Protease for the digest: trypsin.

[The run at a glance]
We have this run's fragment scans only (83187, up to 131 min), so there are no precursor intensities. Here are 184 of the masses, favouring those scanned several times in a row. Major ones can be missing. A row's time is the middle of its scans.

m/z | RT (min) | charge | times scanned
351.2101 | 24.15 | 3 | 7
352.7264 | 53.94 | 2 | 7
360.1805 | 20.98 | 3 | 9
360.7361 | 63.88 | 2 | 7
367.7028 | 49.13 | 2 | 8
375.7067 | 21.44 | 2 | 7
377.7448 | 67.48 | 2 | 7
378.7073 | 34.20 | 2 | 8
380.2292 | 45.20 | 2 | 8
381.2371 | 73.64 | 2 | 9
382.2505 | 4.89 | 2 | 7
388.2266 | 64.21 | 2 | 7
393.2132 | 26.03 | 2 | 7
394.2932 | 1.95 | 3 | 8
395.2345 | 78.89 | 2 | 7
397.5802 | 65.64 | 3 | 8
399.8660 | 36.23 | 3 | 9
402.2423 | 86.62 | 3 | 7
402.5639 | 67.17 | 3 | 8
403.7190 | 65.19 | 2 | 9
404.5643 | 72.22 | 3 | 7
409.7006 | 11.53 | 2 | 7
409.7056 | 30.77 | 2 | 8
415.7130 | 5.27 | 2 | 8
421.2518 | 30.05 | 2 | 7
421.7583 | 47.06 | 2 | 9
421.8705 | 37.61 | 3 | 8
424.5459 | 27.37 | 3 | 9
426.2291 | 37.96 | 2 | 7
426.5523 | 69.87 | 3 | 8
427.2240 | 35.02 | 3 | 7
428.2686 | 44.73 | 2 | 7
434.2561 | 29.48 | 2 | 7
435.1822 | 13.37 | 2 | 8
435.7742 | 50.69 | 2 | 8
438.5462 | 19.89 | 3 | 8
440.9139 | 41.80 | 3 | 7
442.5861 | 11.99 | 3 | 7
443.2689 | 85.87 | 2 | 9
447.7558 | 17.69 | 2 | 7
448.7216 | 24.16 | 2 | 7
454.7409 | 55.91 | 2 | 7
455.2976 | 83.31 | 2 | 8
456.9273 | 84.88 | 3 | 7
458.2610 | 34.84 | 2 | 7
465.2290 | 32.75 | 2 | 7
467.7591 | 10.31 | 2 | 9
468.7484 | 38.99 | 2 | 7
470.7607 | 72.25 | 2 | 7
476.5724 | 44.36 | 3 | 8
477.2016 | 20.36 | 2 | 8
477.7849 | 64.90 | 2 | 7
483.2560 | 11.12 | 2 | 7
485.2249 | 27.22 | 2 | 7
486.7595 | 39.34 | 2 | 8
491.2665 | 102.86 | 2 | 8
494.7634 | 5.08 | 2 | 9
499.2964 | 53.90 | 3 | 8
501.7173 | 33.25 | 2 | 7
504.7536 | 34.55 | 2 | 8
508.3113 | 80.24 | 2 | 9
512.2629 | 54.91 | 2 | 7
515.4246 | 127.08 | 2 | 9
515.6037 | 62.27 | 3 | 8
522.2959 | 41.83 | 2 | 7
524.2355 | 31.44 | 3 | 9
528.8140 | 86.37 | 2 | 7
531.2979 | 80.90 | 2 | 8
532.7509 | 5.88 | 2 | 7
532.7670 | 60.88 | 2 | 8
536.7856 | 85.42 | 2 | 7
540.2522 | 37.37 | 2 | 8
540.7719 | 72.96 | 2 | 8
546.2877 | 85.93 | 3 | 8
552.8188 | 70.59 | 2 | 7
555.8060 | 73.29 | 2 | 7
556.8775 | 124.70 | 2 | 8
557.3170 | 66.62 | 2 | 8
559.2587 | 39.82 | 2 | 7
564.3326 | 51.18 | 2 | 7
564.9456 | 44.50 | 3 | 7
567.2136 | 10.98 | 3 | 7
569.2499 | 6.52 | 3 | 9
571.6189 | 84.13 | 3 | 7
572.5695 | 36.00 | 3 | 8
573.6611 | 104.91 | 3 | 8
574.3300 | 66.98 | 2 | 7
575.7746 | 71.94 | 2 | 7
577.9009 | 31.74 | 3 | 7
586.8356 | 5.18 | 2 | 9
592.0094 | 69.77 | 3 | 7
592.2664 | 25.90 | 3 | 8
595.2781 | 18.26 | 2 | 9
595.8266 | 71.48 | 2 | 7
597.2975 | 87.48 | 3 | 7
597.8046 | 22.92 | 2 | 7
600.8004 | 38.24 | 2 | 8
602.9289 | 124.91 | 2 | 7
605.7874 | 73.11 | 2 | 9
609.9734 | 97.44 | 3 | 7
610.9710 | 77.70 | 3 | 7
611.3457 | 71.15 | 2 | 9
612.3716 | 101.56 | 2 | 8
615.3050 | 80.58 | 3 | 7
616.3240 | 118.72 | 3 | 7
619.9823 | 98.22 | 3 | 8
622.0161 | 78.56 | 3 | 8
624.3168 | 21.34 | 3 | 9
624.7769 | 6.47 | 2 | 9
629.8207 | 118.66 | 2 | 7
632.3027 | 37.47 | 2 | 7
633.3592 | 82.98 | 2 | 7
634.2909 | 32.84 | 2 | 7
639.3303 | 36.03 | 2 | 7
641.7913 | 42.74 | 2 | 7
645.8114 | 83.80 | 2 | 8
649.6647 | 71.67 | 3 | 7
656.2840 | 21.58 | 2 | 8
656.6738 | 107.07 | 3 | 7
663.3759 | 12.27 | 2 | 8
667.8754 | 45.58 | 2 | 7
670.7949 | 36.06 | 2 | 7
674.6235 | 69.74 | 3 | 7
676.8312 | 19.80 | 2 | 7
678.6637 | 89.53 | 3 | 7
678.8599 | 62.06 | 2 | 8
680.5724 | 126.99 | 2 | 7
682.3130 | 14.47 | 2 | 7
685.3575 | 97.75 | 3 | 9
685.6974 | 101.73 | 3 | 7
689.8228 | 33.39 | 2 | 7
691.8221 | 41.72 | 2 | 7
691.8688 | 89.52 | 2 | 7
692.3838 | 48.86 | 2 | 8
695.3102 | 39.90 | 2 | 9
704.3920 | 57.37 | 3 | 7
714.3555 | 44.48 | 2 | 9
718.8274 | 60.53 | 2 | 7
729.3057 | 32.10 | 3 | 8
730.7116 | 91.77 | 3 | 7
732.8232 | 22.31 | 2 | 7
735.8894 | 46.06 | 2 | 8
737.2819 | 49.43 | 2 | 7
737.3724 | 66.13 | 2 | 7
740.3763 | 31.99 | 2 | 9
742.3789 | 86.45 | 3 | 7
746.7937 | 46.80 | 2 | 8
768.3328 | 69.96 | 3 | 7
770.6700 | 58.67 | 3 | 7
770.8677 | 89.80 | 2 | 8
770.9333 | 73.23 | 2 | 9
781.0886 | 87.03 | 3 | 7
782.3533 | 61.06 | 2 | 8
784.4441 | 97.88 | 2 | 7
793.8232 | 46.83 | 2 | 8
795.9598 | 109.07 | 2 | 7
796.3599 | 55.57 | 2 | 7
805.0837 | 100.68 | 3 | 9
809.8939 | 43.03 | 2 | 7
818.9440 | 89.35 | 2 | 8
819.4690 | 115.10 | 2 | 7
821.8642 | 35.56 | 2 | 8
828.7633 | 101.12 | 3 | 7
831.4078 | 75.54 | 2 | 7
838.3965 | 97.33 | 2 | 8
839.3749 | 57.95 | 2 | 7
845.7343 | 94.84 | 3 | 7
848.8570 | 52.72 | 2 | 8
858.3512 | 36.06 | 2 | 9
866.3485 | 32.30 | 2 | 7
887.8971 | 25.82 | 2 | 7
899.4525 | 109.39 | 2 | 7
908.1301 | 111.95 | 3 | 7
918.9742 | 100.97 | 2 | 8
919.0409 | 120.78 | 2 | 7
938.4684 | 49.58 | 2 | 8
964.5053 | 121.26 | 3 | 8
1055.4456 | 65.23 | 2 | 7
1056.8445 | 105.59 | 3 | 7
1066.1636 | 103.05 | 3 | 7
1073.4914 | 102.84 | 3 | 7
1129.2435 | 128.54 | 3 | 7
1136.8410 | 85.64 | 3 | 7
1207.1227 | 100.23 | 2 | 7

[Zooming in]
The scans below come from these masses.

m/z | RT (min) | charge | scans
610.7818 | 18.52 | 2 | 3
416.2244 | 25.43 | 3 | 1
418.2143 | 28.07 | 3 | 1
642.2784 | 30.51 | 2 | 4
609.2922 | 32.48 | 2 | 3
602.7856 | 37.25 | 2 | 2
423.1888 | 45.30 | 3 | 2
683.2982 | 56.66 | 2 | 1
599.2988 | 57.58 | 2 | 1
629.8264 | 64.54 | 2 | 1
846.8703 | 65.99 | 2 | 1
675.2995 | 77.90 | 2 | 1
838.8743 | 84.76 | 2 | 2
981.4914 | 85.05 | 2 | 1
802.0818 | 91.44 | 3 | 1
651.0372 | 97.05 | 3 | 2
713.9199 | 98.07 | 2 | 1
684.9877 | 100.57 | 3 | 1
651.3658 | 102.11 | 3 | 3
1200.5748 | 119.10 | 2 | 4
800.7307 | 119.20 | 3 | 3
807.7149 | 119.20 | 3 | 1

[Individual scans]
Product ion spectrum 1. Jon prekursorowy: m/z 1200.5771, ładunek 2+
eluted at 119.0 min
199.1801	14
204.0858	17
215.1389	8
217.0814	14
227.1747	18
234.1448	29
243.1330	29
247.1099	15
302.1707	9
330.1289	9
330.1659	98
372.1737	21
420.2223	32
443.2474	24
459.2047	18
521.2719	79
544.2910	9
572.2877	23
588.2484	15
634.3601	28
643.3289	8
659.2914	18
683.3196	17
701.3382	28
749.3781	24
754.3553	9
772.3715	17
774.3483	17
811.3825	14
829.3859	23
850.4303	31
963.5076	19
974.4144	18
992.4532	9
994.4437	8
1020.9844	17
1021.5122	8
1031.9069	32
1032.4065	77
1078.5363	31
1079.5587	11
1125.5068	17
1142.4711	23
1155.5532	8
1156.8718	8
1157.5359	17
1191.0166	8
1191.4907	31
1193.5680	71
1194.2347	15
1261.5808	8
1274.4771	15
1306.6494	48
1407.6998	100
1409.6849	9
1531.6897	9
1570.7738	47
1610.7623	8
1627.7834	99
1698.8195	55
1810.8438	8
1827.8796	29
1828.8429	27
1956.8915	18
Explained peaks: 234.1448 (y2+ +SK) | 420.2223 (y3+ +W) | 521.2719 (y4+ +T) | 634.3601 (y5+ +I) | 749.3781 (y6+ +D) | 850.4303 (y7+ +T) | 963.5076 (y8+ +L) | 1078.5363 (y9+ +D) | 1193.5680 (y10+ +D) | 1306.6494 (y11+ +I) | 1407.6998 (y12+ +T) | 1570.7738 (y13+ +Y) | 1627.7834 (y14+ +G) | 1698.8195 (y15+ +A) | 1827.8796 (y16+ +E) | 1956.8915 (y17+ +E) | 217.0814 (b2+ +TD) | 330.1659 (b3+ +I) | 443.2474 (b4+ +L) | 572.2877 (b5+ +E) | 701.3382 (b6+ +E) | 772.3715 (b7+ +A) | 829.3859 (b8+ +G) | 992.4532 (b9+ +Y) | 1610.7623 (y14-NH3+) | 1810.8438 (y16-NH3+) | 683.3196 (b6-H2O+) | 754.3553 (b7-H2O+) | 811.3825 (b8-H2O+) | 1531.6897 (b14-H2O+) | 302.1707 (a3+) | 199.1801 (int IL-CO) | 215.1389 (int TI) | 227.1747 (int IL) | 243.1330 (int LE) | 330.1289 (int EEA) | 372.1737 (int LEE)
Candidate: TDILEEAGYTIDDLTDITWSK via the M+1 peak
Certainty: 0.80
Could also be: TDILEEAGYTLDDLTDITWSK via the M+1 peak, 0.15
Leucine and isoleucine cannot be told apart here.

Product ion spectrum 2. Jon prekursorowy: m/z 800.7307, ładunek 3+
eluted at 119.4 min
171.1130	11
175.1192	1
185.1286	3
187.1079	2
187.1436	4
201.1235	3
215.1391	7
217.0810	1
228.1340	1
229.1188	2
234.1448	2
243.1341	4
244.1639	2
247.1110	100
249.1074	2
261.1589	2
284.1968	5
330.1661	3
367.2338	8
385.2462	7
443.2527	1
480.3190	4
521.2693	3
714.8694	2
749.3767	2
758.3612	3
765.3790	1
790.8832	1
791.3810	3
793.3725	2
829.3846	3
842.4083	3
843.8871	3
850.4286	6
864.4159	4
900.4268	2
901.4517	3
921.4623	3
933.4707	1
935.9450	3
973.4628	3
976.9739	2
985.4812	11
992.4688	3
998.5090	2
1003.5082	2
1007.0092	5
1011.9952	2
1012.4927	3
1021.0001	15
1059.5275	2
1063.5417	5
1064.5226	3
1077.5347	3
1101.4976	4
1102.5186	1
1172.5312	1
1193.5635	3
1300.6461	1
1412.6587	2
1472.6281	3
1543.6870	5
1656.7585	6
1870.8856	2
Explained peaks: 234.1448 (y2+ +SK) | 521.2693 (y4+ +TW) | 749.3767 (y6+ +DI) | 850.4286 (y7+ +T) | 1193.5635 (y10+ +DDL) | 217.0810 (b2+ +TD) | 330.1661 (b3+ +I) | 443.2527 (b4+ +L) | 829.3846 (b8+) | 992.4688 (b9+ +Y)
Candidate: TDILEEAGYTIDDLTDITWSK via the M+1 peak
Certainty: 0.75
Could also be: TDILEEAGYTLDDLTDITWSK via the M+1 peak, 0.15
Leucine and isoleucine cannot be told apart here.

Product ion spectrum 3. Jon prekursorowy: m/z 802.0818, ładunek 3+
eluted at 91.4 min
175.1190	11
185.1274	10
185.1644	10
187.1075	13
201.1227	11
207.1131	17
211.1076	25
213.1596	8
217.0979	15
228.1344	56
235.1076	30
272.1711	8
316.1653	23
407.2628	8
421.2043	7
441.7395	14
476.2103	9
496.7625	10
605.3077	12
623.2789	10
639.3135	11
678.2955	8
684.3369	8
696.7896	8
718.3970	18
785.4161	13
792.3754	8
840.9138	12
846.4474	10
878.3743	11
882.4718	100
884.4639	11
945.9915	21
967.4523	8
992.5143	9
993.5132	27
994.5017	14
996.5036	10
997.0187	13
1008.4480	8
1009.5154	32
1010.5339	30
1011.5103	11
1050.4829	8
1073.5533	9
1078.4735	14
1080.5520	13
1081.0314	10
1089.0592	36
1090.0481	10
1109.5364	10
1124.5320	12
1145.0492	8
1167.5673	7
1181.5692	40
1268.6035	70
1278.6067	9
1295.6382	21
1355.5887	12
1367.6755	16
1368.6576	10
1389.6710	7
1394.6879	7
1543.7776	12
Explained peaks: 407.2628 (y3+ +FIK) | 785.4161 (y6+ +SYQ) | 882.4718 (y7+ +P) | 441.7395 (y7++) | 1010.5339 (y8+ +Q) | 1543.7776 (y13+) | 840.9138 (y14++ +H) | 945.9915 (y16++ +PL) | 996.5036 (y17++ +T) | 1089.0592 (y19++ +NA) | 228.1344 (b2+ +VQ) | 1295.6382 (b12+) | 1394.6879 (b13+ +V) | 992.5143 (y8-H2O+) | 993.5132 (y8-NH3+) | 496.7625 (y8-H2O++) | 1080.5520 (y19-NH3++) | 211.1076 (b2-NH3+) | 1278.6067 (b12-NH3+) | 639.3135 (b12-H2O++) | 201.1227 (int TV) | 476.2103 (int QPSY) | 623.2789 (int PSYQF)
Candidate: VQNATPLHGFETVQPSYQFIK
Certainty: 0.99

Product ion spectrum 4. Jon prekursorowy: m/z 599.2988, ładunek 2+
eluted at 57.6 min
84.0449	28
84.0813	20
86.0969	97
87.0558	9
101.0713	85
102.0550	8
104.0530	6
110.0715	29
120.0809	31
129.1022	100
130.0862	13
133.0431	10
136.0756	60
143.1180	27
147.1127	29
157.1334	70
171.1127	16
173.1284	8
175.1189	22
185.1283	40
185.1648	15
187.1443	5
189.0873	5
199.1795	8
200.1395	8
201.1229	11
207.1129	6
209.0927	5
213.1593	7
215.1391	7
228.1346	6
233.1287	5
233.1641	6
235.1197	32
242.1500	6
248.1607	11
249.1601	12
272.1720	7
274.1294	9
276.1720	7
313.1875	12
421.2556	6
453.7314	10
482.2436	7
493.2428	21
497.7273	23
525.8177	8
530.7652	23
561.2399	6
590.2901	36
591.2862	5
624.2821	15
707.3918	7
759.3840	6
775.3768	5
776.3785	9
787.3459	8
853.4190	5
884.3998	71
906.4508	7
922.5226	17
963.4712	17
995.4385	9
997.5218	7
Explained peaks: 147.1127 (y1+ +K) | 248.1607 (y2+ +T) | 493.2428 (y5+ +GGM) | 624.2821 (y6+ +M) | 787.3459 (y7+ +Y) | 884.3998 (y8+ +P) | 185.1283 (b2+ +AL) | 313.1875 (b3+ +Q) | 129.1022 (y1-H2O+) | 130.0862 (y1-NH3+) | 995.4385 (y9-NH3+) | 497.7273 (y9-H2O++) | 157.1334 (a2+) | 242.1500 (int LQ) | 84.0449 (immonium Q-NH3) | 84.0813 (immonium K-NH3) | 86.0969 (immonium L/I) | 101.0713 (immonium Q) | 104.0530 (immonium M) | 136.0756 (immonium Y)
Candidate: ALQPYMGGMTK via the M+1 peak
Certainty: 0.99

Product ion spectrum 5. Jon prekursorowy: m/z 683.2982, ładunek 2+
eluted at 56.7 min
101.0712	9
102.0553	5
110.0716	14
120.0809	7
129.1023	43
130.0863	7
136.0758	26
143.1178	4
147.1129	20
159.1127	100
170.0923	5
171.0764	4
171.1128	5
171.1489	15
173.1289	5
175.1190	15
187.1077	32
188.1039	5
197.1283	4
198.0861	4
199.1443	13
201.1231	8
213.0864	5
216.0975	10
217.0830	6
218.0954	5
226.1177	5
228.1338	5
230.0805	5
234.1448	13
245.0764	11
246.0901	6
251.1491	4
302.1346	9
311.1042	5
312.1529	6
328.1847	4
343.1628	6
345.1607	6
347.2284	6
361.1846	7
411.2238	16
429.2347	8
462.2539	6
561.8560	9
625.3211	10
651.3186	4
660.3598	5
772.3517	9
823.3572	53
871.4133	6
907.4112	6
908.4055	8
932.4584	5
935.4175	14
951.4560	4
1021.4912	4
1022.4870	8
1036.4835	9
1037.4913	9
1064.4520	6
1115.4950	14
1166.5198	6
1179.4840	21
Explained peaks: 147.1129 (y1+ +K) | 234.1448 (y2+ +S) | 347.2284 (y3+ +I) | 462.2539 (y4+ +D) | 625.3211 (y5+ +Y) | 772.3517 (y6+ +M[Oxidation]) | 935.4175 (y7+ +Y) | 1064.4520 (y8+ +E) | 1179.4840 (y9+ +D) | 187.1077 (b2+ +SV) | 302.1346 (b3+ +D) | 129.1023 (y1-H2O+) | 130.0863 (y1-NH3+) | 871.4133 (y7-CH4SO+) | 1115.4950 (y9-CH4SO+) | 159.1127 (a2+) | 102.0553 (immonium E) | 136.0758 (immonium Y)
Candidate: SVDEYM[Oxidation]YDISK
Certainty: 0.99

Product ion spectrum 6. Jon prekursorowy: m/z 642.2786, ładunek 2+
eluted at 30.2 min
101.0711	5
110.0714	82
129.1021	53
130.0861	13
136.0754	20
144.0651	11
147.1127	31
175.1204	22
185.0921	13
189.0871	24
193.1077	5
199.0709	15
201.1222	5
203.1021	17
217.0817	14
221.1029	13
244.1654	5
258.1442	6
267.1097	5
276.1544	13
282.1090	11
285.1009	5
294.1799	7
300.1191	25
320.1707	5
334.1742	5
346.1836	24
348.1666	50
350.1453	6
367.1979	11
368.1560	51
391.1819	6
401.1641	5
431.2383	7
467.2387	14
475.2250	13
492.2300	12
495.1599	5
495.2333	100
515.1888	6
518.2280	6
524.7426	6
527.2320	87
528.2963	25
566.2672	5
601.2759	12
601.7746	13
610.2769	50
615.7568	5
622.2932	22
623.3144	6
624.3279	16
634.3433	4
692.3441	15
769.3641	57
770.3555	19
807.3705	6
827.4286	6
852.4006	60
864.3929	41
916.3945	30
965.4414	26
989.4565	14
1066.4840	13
Explained peaks: 175.1204 (y1+ +R) | 346.1836 (y3+ +GN) | 475.2250 (y4+ +E) | 622.2932 (y5+ +F) | 769.3641 (y6+ +F) | 916.3945 (y7+ +M[Oxidation]) | 527.2320 (y8++ +H) | 368.1560 (b3+ +TEH) | 515.1888 (b4+ +M[Oxidation]) | 852.4006 (y7-CH4SO+) | 989.4565 (y8-CH4SO+) | 495.2333 (y8-CH4SO++) | 518.2280 (y8-H2O++) | 350.1453 (b3-H2O+) | 203.1021 (a2+) | 610.2769 (p-CH4SO++) | 110.0714 (immonium H)
Candidate: TEHM[Oxidation]FFEGNR
Certainty: 0.99

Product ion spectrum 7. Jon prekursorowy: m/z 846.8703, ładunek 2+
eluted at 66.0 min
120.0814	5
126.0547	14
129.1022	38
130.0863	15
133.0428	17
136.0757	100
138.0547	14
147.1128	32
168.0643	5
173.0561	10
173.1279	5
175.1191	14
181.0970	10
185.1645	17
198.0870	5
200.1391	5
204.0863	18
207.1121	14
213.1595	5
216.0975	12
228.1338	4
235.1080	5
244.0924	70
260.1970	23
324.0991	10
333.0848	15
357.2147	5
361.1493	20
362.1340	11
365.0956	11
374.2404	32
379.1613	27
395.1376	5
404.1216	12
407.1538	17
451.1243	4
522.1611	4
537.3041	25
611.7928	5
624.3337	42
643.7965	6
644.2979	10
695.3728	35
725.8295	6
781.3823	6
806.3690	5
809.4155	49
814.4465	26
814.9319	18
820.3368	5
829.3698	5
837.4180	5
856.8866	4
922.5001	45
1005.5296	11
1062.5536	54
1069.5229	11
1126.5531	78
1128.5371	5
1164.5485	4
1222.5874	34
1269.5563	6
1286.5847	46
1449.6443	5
Explained peaks: 147.1128 (y1+ +K) | 260.1970 (y2+ +L) | 374.2404 (y3+ +N) | 537.3041 (y4+ +Y) | 624.3337 (y5+ +S) | 695.3728 (y6+ +A) | 809.4155 (y7+ +N) | 922.5001 (y8+ +L) | 1069.5229 (y9+ +M[Oxidation]) | 1126.5531 (y10+ +G) | 1286.5847 (y11+ +C[Carbamidomethyl]) | 643.7965 (y11++) | 1449.6443 (y12+ +Y) | 173.0561 (b2+ +GD) | 244.0924 (b3+ +A) | 407.1538 (b4+ +Y) | 129.1022 (y1-H2O+) | 130.0863 (y1-NH3+) | 357.2147 (y3-NH3+) | 1005.5296 (y9-CH4SO+) | 1062.5536 (y10-CH4SO+) | 1222.5874 (y11-CH4SO+) | 1269.5563 (y11-NH3+) | 216.0975 (a3+) | 379.1613 (a4+) | 200.1391 (int LN-CO) | 207.1121 (int AY-CO) | 228.1338 (int LN) | 235.1080 (int AY) | 324.0991 (int YC[Carbamidomethyl]) | 365.0956 (int C[Carbamidomethyl]GM[Oxidation]) | 395.1376 (int AYC[Carbamidomethyl]) | 133.0428 (immonium C(cam)) | 136.0757 (immonium Y)
Candidate: GDAYC[Carbamidomethyl]GM[Oxidation]LNASYNLK
Certainty: 0.99

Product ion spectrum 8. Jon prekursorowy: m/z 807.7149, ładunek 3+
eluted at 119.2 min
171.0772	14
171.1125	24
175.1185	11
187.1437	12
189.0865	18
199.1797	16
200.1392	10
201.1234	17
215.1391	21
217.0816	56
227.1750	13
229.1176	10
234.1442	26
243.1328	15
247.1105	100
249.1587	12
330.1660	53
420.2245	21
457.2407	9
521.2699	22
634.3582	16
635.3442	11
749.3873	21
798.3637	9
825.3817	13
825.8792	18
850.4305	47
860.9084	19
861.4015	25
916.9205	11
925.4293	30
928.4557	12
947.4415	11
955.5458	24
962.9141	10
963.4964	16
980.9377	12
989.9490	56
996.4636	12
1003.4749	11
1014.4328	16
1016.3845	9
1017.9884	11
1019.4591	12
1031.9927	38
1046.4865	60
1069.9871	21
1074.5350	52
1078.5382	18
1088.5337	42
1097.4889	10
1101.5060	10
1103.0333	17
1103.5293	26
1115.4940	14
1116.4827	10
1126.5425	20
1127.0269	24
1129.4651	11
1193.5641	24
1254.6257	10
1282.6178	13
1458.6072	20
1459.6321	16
Explained peaks: nothing assigned
Candidate: no confident match

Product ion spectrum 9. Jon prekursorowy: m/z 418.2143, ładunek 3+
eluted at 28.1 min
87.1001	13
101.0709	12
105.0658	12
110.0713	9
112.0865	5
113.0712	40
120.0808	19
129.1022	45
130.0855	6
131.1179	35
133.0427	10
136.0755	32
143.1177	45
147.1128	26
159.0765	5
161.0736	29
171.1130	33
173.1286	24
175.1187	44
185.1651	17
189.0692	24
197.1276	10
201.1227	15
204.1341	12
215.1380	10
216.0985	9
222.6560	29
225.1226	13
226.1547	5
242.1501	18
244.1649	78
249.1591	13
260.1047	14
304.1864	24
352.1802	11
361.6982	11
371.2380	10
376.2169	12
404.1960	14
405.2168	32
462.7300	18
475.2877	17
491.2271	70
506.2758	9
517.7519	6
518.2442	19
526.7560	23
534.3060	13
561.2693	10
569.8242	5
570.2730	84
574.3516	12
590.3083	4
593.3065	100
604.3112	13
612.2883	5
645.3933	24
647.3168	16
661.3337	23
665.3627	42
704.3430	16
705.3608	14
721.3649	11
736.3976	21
Explained peaks: 175.1187 (y1+ +R) | 222.6560 (y3++ +IR) | 304.1864 (y4++ +Y) | 361.6982 (y5++ +D) | 405.2168 (y6++ +S) | 462.7300 (y7++ +D) | 526.7560 (y8++ +Q) | 570.2730 (y9++ +S) | 201.1227 (b2+ +LS) | 705.3608 (y5-NH3+) | 517.7519 (y8-H2O++) | 518.2442 (y8-NH3++) | 561.2693 (y9-H2O++) | 173.1286 (a2+) | 101.0709 (immonium Q) | 112.0865 (immonium R-NH3) | 136.0755 (immonium Y)
Candidate: LSQDSDYIRR
Certainty: 0.99

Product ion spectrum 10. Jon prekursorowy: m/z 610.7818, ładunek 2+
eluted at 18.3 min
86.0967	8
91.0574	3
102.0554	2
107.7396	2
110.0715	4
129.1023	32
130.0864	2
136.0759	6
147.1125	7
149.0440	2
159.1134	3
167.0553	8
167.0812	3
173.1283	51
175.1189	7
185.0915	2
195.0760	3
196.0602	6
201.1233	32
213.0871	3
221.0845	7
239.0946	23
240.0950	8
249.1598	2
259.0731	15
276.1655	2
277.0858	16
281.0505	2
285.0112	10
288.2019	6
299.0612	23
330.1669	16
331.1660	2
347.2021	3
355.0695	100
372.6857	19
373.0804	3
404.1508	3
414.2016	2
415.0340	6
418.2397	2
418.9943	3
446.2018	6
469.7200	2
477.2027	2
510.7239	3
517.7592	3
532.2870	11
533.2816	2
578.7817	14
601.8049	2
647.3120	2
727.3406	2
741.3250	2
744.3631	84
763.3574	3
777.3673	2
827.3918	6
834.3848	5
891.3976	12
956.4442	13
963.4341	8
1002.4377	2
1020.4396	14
Explained peaks: 175.1189 (y1+ +R) | 276.1655 (y2+ +T) | 347.2021 (y3+ +A) | 418.2397 (y4+ +A) | 532.2870 (y5+ +N) | 647.3120 (y6+ +D) | 744.3631 (y7+ +P) | 372.6857 (y7++) | 891.3976 (y8+ +M[Oxidation]) | 446.2018 (y8++) | 1020.4396 (y9+ +E) | 510.7239 (y9++) | 201.1233 (b2+ +TV) | 330.1669 (b3+ +E) | 477.2027 (b4+ +M[Oxidation]) | 727.3406 (y7-NH3+) | 414.2016 (y8-CH4SO++) | 956.4442 (y9-CH4SO+) | 1002.4377 (y9-H2O+) | 173.1283 (a2+) | 578.7817 (p-CH4SO++) | 185.0915 (int PD-CO) | 213.0871 (int PD) | 259.0731 (int EM[Oxidation]-H2O) | 277.0858 (int EM[Oxidation]) | 102.0554 (immonium E)
Candidate: TVEM[Oxidation]PDNAATR
Certainty: 0.99

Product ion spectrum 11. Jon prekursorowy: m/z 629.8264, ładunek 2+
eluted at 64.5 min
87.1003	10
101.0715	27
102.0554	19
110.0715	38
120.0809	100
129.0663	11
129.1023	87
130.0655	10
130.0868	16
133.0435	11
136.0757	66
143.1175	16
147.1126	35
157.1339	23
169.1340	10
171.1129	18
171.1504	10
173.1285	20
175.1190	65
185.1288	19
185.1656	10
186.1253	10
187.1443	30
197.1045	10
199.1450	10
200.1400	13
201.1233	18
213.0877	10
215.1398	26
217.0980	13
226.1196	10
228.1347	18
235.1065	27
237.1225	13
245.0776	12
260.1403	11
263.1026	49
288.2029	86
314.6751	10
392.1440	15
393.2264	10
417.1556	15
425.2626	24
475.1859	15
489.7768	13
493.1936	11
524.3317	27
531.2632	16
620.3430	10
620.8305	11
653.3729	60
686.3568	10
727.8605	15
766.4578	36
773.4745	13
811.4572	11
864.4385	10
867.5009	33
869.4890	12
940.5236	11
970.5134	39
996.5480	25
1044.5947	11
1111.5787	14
Explained peaks: 175.1190 (y1+ +R) | 288.2029 (y2+ +I) | 425.2626 (y3+ +H) | 524.3317 (y4+ +V) | 653.3729 (y5+ +E) | 766.4578 (y6+ +I) | 867.5009 (y7+ +T) | 996.5480 (y8+ +E) | 1111.5787 (y9+ +D) | 263.1026 (b2+ +FD) | 392.1440 (b3+ +E) | 493.1936 (b4+ +T) | 489.7768 (y8-H2O++) | 475.1859 (b4-H2O+) | 235.1065 (a2+) | 187.1443 (int TI-CO) | 215.1398 (int TI) | 245.0776 (int DE) | 102.0554 (immonium E) | 110.0715 (immonium H) | 120.0809 (immonium F)
Candidate: FDETIEVHIR
Certainty: 0.99

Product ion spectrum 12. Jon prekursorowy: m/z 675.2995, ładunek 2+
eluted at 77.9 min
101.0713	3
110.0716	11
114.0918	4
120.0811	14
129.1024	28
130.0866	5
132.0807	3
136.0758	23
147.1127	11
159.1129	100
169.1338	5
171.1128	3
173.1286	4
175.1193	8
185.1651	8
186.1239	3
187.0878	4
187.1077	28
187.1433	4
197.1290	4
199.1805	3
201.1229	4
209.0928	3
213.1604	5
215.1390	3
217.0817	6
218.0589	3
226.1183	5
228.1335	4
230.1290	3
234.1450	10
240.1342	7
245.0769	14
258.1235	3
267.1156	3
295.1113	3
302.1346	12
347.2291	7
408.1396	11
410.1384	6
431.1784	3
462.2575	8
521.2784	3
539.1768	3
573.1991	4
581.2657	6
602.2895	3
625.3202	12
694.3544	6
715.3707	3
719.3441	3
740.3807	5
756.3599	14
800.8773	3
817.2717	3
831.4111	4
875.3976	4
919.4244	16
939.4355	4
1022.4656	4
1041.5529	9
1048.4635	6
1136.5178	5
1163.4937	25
Relative to scan 5, the neutral mass is about 16.00 Da lighter. Shared peaks include that scan's b2+, b3+, y1+, y2+, y3+, y4+ and y5+. Shifted by that mass: scan 5's y6+ to 756.3599, y7+ to 919.4244, y8+ to 1048.4635, y9+ to 1163.4937.
Explained peaks: 147.1127 (y1+ +K) | 234.1450 (y2+ +S) | 347.2291 (y3+ +I) | 462.2575 (y4+ +D) | 625.3202 (y5+ +Y) | 756.3599 (y6+ +M) | 919.4244 (y7+ +Y) | 1048.4635 (y8+ +E) | 1163.4937 (y9+ +D) | 187.1077 (b2+ +SV) | 302.1346 (b3+ +D) | 431.1784 (b4+ +E) | 129.1024 (y1-H2O+) | 130.0866 (y1-NH3+) | 159.1129 (a2+) | 173.1286 (int IS-CO) | 201.1229 (int IS) | 217.0817 (int DE-CO) | 245.0769 (int DE) | 267.1156 (int YM-CO) | 295.1113 (int YM) | 408.1396 (int DEY) | 410.1384 (int MYD) | 573.1991 (int YMYD) | 136.0758 (immonium Y)
Candidate: SVDEYMYDISK
Certainty: 0.99

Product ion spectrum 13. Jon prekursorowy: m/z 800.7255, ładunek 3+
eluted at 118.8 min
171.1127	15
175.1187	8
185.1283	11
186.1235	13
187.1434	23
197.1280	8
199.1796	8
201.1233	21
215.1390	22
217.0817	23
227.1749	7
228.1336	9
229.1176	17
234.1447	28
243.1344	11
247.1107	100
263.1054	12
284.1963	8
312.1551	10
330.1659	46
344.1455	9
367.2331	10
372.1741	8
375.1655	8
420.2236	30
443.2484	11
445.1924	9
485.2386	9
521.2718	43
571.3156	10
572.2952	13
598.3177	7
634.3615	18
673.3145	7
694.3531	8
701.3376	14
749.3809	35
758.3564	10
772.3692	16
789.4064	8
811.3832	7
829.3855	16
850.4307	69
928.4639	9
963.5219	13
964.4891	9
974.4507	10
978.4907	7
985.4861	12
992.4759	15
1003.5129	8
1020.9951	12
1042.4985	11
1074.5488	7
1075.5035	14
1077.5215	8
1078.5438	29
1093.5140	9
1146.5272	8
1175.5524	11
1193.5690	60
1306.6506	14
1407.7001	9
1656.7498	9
Explained peaks: 234.1447 (y2+ +SK) | 420.2236 (y3+ +W) | 521.2718 (y4+ +T) | 634.3615 (y5+ +I) | 749.3809 (y6+ +D) | 850.4307 (y7+ +T) | 963.5219 (y8+ +L) | 1078.5438 (y9+ +D) | 1193.5690 (y10+ +D) | 1306.6506 (y11+ +I) | 1407.7001 (y12+ +T) | 217.0817 (b2+ +TD) | 330.1659 (b3+ +I) | 443.2484 (b4+ +L) | 572.2952 (b5+ +E) | 701.3376 (b6+ +E) | 772.3692 (b7+ +A) | 829.3855 (b8+ +G) | 1093.5140 (b10+ +YT) | 1175.5524 (y10-H2O+) | 312.1551 (b3-H2O+) | 811.3832 (b8-H2O+) | 974.4507 (b9-H2O+) | 1075.5035 (b10-H2O+) | 187.1434 (int TI-CO) | 197.1280 (int TI-H2O) | 199.1796 (int IL-CO) | 201.1233 (int DI-CO) | 215.1390 (int TI) | 227.1749 (int IL) | 229.1176 (int DI) | 243.1344 (int LE) | 344.1455 (int IDD) | 372.1741 (int LEE) | 375.1655 (int TWS) | 445.1924 (int TIDD)
Candidate: TDILEEAGYTIDDLTDITWSK via the M+1 peak
Certainty: 0.80
Could also be: TDILEEAGYTLDDLTDITWSK via the M+1 peak, 0.15
Leucine and isoleucine cannot be told apart here.

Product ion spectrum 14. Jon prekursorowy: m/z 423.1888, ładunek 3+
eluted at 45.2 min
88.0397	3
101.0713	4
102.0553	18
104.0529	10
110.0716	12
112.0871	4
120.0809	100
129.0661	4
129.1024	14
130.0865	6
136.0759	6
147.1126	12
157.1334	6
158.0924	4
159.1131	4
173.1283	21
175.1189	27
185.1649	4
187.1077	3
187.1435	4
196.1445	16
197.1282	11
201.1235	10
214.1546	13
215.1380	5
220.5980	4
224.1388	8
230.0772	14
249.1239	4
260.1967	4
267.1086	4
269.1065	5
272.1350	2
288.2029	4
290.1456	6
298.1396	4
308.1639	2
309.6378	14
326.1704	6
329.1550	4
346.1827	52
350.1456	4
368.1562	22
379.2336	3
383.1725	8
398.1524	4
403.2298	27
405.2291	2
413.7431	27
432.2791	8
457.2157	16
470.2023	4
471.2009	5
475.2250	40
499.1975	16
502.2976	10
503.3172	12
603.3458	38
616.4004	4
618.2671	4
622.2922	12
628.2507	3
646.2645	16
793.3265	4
Against scan 6, the neutral mass is about 16.00 Da lighter. The peaks in common include scan 6's b3+, y1+, y3+, y4+ and y5+. Shifted by that mass: that scan's b4+ to 499.1975.
Explained peaks: 175.1189 (y1+ +R) | 346.1827 (y3+ +GN) | 475.2250 (y4+ +E) | 622.2922 (y5+ +F) | 368.1562 (b3+ +TEH) | 499.1975 (b4+ +M) | 646.2645 (b5+ +F) | 793.3265 (b6+ +F) | 158.0924 (y1-NH3+) | 272.1350 (y2-NH3+) | 329.1550 (y3-NH3+) | 457.2157 (y4-H2O+) | 350.1456 (b3-H2O+) | 628.2507 (b5-H2O+) | 471.2009 (a4+) | 618.2671 (a5+) | 267.1086 (int EH) | 269.1065 (int HM) | 102.0553 (immonium E) | 104.0529 (immonium M) | 110.0716 (immonium H) | 112.0871 (immonium R-NH3) | 120.0809 (immonium F)
Candidate: TEHMFFEGNR
Certainty: 0.99

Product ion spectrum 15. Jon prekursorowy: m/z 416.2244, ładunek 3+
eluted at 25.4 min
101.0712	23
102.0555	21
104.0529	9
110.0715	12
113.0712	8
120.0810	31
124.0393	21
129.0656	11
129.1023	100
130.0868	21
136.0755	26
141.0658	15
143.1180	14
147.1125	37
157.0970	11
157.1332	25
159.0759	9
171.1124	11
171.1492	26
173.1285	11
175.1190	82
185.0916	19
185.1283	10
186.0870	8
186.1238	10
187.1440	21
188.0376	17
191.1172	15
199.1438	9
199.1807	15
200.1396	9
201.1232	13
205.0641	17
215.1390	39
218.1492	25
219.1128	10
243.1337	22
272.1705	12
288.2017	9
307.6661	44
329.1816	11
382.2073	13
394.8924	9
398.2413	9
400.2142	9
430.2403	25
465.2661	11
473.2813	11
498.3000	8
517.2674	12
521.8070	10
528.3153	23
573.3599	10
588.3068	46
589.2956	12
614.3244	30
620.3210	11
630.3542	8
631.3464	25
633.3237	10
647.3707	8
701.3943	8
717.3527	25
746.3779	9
Explained peaks: nothing assigned
Candidate: no peptide assigned

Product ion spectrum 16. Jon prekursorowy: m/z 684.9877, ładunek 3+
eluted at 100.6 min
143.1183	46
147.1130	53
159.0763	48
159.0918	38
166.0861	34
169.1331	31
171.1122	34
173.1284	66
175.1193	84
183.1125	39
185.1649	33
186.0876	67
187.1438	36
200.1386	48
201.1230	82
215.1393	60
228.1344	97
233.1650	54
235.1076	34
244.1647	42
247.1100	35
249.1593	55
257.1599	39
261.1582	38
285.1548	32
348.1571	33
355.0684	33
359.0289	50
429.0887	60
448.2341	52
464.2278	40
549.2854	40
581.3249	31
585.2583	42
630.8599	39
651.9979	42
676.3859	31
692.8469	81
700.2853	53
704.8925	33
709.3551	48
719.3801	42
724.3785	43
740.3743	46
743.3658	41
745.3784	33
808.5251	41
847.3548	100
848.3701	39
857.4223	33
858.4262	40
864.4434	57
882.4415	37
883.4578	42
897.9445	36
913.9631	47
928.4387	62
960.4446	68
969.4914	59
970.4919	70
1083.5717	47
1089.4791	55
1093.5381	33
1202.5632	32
Explained peaks: 147.1130 (y1+ +K) | 585.2583 (y5+) | 700.2853 (y6+ +D) | 847.3548 (y7+ +F) | 960.4446 (y8+ +L) | 1089.4791 (y9+ +E) | 1202.5632 (y10+ +L) | 159.0763 (b2+ +GT)
Candidate: GTTGTQASFLELFDGDHEK
Certainty: 0.90

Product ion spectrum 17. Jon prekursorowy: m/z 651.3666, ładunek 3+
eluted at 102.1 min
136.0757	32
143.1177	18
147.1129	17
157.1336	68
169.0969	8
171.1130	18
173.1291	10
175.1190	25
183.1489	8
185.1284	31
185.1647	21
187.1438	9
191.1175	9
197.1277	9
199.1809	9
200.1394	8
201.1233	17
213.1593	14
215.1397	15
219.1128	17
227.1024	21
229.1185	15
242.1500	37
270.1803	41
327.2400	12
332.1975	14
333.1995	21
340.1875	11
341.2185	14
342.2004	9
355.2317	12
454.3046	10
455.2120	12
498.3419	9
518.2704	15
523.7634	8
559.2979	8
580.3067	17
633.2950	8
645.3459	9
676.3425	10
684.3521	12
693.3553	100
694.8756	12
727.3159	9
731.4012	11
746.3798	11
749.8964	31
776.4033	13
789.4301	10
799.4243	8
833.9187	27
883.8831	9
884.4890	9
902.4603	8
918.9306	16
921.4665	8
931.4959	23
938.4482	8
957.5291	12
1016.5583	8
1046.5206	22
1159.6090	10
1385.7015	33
Explained peaks: 175.1190 (y1+ +R) | 518.2704 (y5+) | 633.2950 (y6+ +D) | 746.3798 (y7+ +L) | 931.4959 (y9+ +GK) | 1046.5206 (y10+ +N[Deamidated]) | 523.7634 (y10++) | 1159.6090 (y11+ +L) | 580.3067 (y11++) | 1385.7015 (y13+ +PE) | 693.3553 (y13++) | 749.8964 (y14++ +I) | 799.4243 (y15++ +V) | 884.4890 (y17++ +GL) | 185.1284 (b2+ +AI) | 242.1500 (b3+ +G) | 355.2317 (b4+ +L) | 454.3046 (b5+ +V) | 684.3521 (y13-H2O++) | 157.1336 (a2+) | 327.2400 (a4+) | 143.1177 (int IG-CO) | 171.1130 (int IG) | 185.1647 (int LV-CO) | 201.1233 (int LN[Deamidated]-CO) | 213.1593 (int LV) | 227.1024 (int PE) | 229.1185 (int LN[Deamidated]) | 270.1803 (int GLV) | 340.1875 (int IPE) | 455.2120 (int PELN[Deamidated])
Candidate: AIGLVIPELN[Deamidated]GKLDGSAQR
Certainty: 0.99

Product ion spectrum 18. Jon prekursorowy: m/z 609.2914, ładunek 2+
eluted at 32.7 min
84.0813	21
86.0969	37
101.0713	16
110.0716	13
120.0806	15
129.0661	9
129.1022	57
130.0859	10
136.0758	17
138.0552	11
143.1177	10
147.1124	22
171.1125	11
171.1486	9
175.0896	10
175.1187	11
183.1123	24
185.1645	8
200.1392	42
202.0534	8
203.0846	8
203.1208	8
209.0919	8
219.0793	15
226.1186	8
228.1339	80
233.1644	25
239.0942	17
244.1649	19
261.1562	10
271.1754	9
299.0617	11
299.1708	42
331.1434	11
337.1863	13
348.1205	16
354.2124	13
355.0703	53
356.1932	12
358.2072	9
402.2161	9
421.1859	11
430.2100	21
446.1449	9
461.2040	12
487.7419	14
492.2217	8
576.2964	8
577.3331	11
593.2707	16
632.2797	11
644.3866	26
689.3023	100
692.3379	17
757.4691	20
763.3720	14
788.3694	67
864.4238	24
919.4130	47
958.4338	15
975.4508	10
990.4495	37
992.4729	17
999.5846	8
Explained peaks: 147.1124 (y1+ +K) | 244.1649 (y2+ +P) | 358.2072 (y3+ +N) | 632.2797 (y5+ +C[Carbamidomethyl]N) | 689.3023 (y6+ +G) | 788.3694 (y7+ +V) | 919.4130 (y8+ +M) | 990.4495 (y9+ +A) | 129.0661 (b2+ +GA) | 228.1339 (b3+ +V) | 299.1708 (b4+ +A) | 430.2100 (b5+ +M) | 129.1022 (y1-H2O+) | 130.0859 (y1-NH3+) | 101.0713 (a2+) | 200.1392 (a3+) | 271.1754 (a4+) | 402.2161 (a5+) | 143.1177 (int AV-CO) | 171.1125 (int AV) | 175.0896 (int AM-CO) | 203.0846 (int AM) | 446.1449 (int GC[Carbamidomethyl]NN) | 84.0813 (immonium K-NH3)
Candidate: GAVAMVGC[Carbamidomethyl]NNPK
Certainty: 0.99

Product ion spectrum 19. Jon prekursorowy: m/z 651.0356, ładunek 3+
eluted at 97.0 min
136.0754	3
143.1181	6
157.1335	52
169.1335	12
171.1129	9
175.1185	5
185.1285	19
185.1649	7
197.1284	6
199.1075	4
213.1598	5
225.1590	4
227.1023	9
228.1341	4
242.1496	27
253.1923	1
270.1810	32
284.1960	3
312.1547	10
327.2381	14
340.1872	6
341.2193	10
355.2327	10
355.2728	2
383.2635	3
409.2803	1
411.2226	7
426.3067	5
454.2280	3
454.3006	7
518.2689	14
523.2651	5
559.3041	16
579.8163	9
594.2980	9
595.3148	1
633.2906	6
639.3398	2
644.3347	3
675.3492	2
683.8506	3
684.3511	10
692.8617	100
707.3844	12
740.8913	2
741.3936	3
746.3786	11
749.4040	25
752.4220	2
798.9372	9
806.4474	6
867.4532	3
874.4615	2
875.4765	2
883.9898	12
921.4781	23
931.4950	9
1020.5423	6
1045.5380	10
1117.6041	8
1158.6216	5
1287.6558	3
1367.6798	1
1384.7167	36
Relative to scan 17, the neutral mass is about 0.99 Da lighter. The peaks in common include scan 17's b3+, b4+, b5+, y1+, y5+, y6+, y7+ and y9+. Moved by the same mass, divided by the ion's charge: that scan's y10+ to 1045.5380, y11+ to 1158.6216, y11++ to 579.8163, y13+ to 1384.7167, y13++ to 692.8617.
Explained peaks: 175.1185 (y1+ +R) | 518.2689 (y5+) | 633.2906 (y6+ +D) | 746.3786 (y7+ +L) | 931.4950 (y9+ +GK) | 1045.5380 (y10+ +N) | 1158.6216 (y11+ +L) | 579.8163 (y11++) | 1287.6558 (y12+ +E) | 644.3347 (y12++) | 1384.7167 (y13+ +P) | 692.8617 (y13++) | 749.4040 (y14++ +I) | 798.9372 (y15++ +V) | 883.9898 (y17++ +GL) | 185.1285 (b2+ +AI) | 242.1496 (b3+ +G) | 355.2327 (b4+ +L) | 454.3006 (b5+ +V) | 1367.6798 (y13-NH3+) | 683.8506 (y13-H2O++) | 684.3511 (y13-NH3++) | 740.8913 (y14-NH3++) | 875.4765 (y17-NH3++) | 157.1335 (a2+) | 327.2381 (a4+) | 426.3067 (a5+) | 143.1181 (int IG-CO) | 171.1129 (int IG) | 185.1649 (int LV-CO) | 199.1075 (int PE-CO) | 213.1598 (int LV) | 227.1023 (int PE) | 228.1341 (int LN) | 270.1810 (int GLV) | 284.1960 (int IGL) | 340.1872 (int IPE) | 383.2635 (int IGLV) | 454.2280 (int PELN) | 741.3936 (y14-NH3++ isotope)
Candidate: AIGLVIPELNGKLDGSAQR
Certainty: 0.99

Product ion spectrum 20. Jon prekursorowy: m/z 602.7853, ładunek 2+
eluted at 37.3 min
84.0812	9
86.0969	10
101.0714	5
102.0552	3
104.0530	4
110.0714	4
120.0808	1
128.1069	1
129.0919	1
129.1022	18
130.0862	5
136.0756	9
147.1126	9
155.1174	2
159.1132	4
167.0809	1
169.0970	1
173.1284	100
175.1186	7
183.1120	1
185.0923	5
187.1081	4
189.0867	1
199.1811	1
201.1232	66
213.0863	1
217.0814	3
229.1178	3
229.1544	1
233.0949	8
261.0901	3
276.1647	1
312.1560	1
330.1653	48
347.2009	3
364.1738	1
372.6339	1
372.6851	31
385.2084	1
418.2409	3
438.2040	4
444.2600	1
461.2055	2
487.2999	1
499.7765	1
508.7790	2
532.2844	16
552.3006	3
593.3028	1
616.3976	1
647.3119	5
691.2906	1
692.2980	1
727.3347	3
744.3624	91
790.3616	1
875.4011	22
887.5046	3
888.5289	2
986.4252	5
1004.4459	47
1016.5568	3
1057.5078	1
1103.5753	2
Relative to scan 10, the neutral mass is about 15.99 Da lighter. Recurring here: that scan's y1+, y2+, y3+, y4+, y5+, y6+, y7+ and y7++. Moved by the same mass, divided by the ion's charge: that scan's b4+ to 461.2055, y8+ to 875.4011, y8++ to 438.2040, y9+ to 1004.4459.
Explained peaks: 175.1186 (y1+ +R) | 276.1647 (y2+ +T) | 347.2009 (y3+ +A) | 418.2409 (y4+ +A) | 532.2844 (y5+ +N) | 647.3119 (y6+ +D) | 744.3624 (y7+ +P) | 372.6851 (y7++) | 875.4011 (y8+ +M) | 438.2040 (y8++) | 1004.4459 (y9+ +E) | 201.1232 (b2+ +TV) | 330.1653 (b3+ +E) | 461.2055 (b4+ +M) | 727.3347 (y7-NH3+) | 364.1738 (y7-NH3++) | 986.4252 (y9-H2O+) | 183.1120 (b2-H2O+) | 312.1560 (b3-H2O+) | 173.1284 (a2+) | 185.0923 (int PD-CO) | 213.0863 (int PD) | 229.1178 (int VE) | 233.0949 (int EM-CO) | 261.0901 (int EM) | 102.0552 (immonium E) | 104.0530 (immonium M)
Candidate: TVEMPDNAATR
Certainty: 0.99

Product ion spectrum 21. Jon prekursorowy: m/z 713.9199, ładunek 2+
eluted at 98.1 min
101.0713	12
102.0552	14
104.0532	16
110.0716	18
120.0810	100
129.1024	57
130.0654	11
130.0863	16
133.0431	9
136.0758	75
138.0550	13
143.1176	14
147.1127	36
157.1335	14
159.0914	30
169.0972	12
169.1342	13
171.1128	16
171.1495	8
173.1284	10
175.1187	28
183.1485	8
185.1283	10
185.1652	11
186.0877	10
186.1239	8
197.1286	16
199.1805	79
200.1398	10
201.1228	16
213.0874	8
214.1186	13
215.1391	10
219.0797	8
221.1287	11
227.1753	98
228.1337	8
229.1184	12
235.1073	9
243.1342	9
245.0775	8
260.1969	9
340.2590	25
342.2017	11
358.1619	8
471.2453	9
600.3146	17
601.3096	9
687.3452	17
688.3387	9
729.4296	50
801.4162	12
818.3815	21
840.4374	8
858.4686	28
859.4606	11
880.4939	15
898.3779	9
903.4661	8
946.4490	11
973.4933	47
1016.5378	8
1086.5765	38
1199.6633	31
Explained peaks: 175.1187 (y1+ +R) | 729.4296 (y7+) | 858.4686 (y8+ +E) | 973.4933 (y9+ +D) | 1086.5765 (y10+ +L) | 1199.6633 (y11+ +I) | 227.1753 (b2+ +II) | 340.2590 (b3+ +I) | 199.1805 (a2+) | 342.2017 (int ILD) | 358.1619 (int LDE) | 471.2453 (int ILDE) | 102.0552 (immonium E)
Candidate: IIILDEPTAALTR via the M+1 peak
Certainty: 0.99

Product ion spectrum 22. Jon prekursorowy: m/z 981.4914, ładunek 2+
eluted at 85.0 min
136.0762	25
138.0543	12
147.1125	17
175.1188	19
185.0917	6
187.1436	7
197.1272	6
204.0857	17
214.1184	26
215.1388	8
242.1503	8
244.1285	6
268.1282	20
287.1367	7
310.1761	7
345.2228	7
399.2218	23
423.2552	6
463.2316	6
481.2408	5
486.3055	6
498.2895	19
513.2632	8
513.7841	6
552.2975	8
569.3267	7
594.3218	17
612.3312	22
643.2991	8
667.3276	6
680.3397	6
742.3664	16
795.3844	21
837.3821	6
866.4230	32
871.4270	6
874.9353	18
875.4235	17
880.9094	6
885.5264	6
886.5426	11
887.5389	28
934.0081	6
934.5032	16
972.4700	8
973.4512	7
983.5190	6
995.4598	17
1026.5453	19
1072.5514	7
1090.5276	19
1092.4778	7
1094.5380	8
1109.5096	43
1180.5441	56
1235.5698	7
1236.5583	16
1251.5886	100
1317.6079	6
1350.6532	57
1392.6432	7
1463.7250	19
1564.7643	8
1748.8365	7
Explained peaks: 147.1125 (y1+ +K) | 310.1761 (y2+ +Y) | 423.2552 (y3+ +I) | 552.2975 (y4+ +E) | 667.3276 (y5+ +D) | 795.3844 (y7+ +GA) | 866.4230 (y8+ +A) | 995.4598 (y9+ +E) | 1109.5096 (y10+ +N) | 1180.5441 (y11+ +A) | 1251.5886 (y12+ +A) | 1350.6532 (y13+ +V) | 1463.7250 (y14+ +L) | 1564.7643 (y15+ +T) | 1748.8365 (y17+ +PS) | 874.9353 (y17++) | 214.1184 (b2+ +VN) | 612.3312 (b6+) | 1092.4778 (y10-NH3+) | 481.2408 (b5-H2O+) | 594.3218 (b6-H2O+) | 972.4700 (p-H2O++) | 185.0917 (int PS) | 187.1436 (int TL-CO) | 197.1272 (int TL-H2O) | 215.1388 (int TL) | 242.1503 (int VAA) | 399.2218 (int PSTL) | 498.2895 (int PSTLV) | 569.3267 (int PSTLVA) | 136.0762 (immonium Y)
Candidate: VNPSTLVAANEAGADEIYK
Certainty: 0.99

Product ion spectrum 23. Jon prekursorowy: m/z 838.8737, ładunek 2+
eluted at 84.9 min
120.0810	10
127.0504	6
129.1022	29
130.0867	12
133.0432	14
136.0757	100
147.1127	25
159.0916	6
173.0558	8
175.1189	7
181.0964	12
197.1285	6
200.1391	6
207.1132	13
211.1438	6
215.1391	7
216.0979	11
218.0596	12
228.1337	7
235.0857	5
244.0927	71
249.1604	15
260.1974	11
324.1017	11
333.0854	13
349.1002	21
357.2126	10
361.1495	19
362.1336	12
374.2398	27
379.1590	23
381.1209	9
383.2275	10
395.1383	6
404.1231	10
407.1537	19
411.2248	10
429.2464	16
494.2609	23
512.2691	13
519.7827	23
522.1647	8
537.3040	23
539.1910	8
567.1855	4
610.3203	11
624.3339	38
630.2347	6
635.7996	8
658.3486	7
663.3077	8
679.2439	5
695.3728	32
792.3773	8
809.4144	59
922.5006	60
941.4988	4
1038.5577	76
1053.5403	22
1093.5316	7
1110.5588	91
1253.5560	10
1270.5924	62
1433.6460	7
Against scan 7, the neutral mass is about 15.99 Da lighter. Recurring here: that scan's y1+, y2+, y3+, y4+, y5+, y6+, y7+ and y8+. Moved by the same mass, divided by the ion's charge: scan 7's y9+ to 1053.5403, y10+ to 1110.5588, y11+ to 1270.5924, y11++ to 635.7996, y12+ to 1433.6460.
Explained peaks: 147.1127 (y1+ +K) | 260.1974 (y2+ +L) | 374.2398 (y3+ +N) | 537.3040 (y4+ +Y) | 624.3339 (y5+ +S) | 695.3728 (y6+ +A) | 809.4144 (y7+ +N) | 922.5006 (y8+ +L) | 1053.5403 (y9+ +M) | 1110.5588 (y10+ +G) | 1270.5924 (y11+ +C[Carbamidomethyl]) | 635.7996 (y11++) | 1433.6460 (y12+ +Y) | 173.0558 (b2+ +GD) | 244.0927 (b3+ +A) | 407.1537 (b4+ +Y) | 567.1855 (b5+ +C[Carbamidomethyl]) | 129.1022 (y1-H2O+) | 130.0867 (y1-NH3+) | 357.2126 (y3-NH3+) | 1093.5316 (y10-NH3+) | 1253.5560 (y11-NH3+) | 216.0979 (a3+) | 379.1590 (a4+) | 539.1910 (a5+) | 200.1391 (int LN-CO) | 218.0596 (int C[Carbamidomethyl]G) | 228.1337 (int LN) | 324.1017 (int YC[Carbamidomethyl]) | 349.1002 (int C[Carbamidomethyl]GM) | 381.1209 (int YC[Carbamidomethyl]G) | 395.1383 (int AYC[Carbamidomethyl]) | 133.0432 (immonium C(cam)) | 136.0757 (immonium Y)
Candidate: GDAYC[Carbamidomethyl]GMLNASYNLK
Certainty: 0.99

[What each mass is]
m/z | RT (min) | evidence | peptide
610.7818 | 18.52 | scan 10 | TVEM[Oxidation]PDNAATR
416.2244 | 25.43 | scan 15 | not assigned
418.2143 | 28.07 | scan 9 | LSQDSDYIRR
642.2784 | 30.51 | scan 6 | TEHM[Oxidation]FFEGNR
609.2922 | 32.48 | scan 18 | GAVAMVGC[Carbamidomethyl]NNPK
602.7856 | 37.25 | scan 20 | TVEMPDNAATR
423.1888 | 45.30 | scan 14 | TEHMFFEGNR
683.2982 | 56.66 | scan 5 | SVDEYM[Oxidation]YDISK
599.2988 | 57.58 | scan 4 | ALQPYMGGMTK via the M+1 peak
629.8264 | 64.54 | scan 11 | FDETIEVHIR
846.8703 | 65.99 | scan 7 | GDAYC[Carbamidomethyl]GM[Oxidation]LNASYNLK
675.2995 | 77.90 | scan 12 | SVDEYMYDISK
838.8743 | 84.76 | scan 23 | GDAYC[Carbamidomethyl]GMLNASYNLK
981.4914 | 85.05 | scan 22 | VNPSTLVAANEAGADEIYK
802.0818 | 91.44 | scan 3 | VQNATPLHGFETVQPSYQFIK
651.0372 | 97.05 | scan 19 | AIGLVIPELNGKLDGSAQR
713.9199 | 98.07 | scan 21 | IIILDEPTAALTR via the M+1 peak
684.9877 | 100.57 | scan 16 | GTTGTQASFLELFDGDHEK
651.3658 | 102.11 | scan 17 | AIGLVIPELN[Deamidated]GKLDGSAQR
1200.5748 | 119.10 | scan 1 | TDILEEAGYTIDDLTDITWSK via the M+1 peak (I or L uncertain)
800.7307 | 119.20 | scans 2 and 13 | TDILEEAGYTIDDLTDITWSK via the M+1 peak (I or L uncertain)
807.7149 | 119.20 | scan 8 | not assigned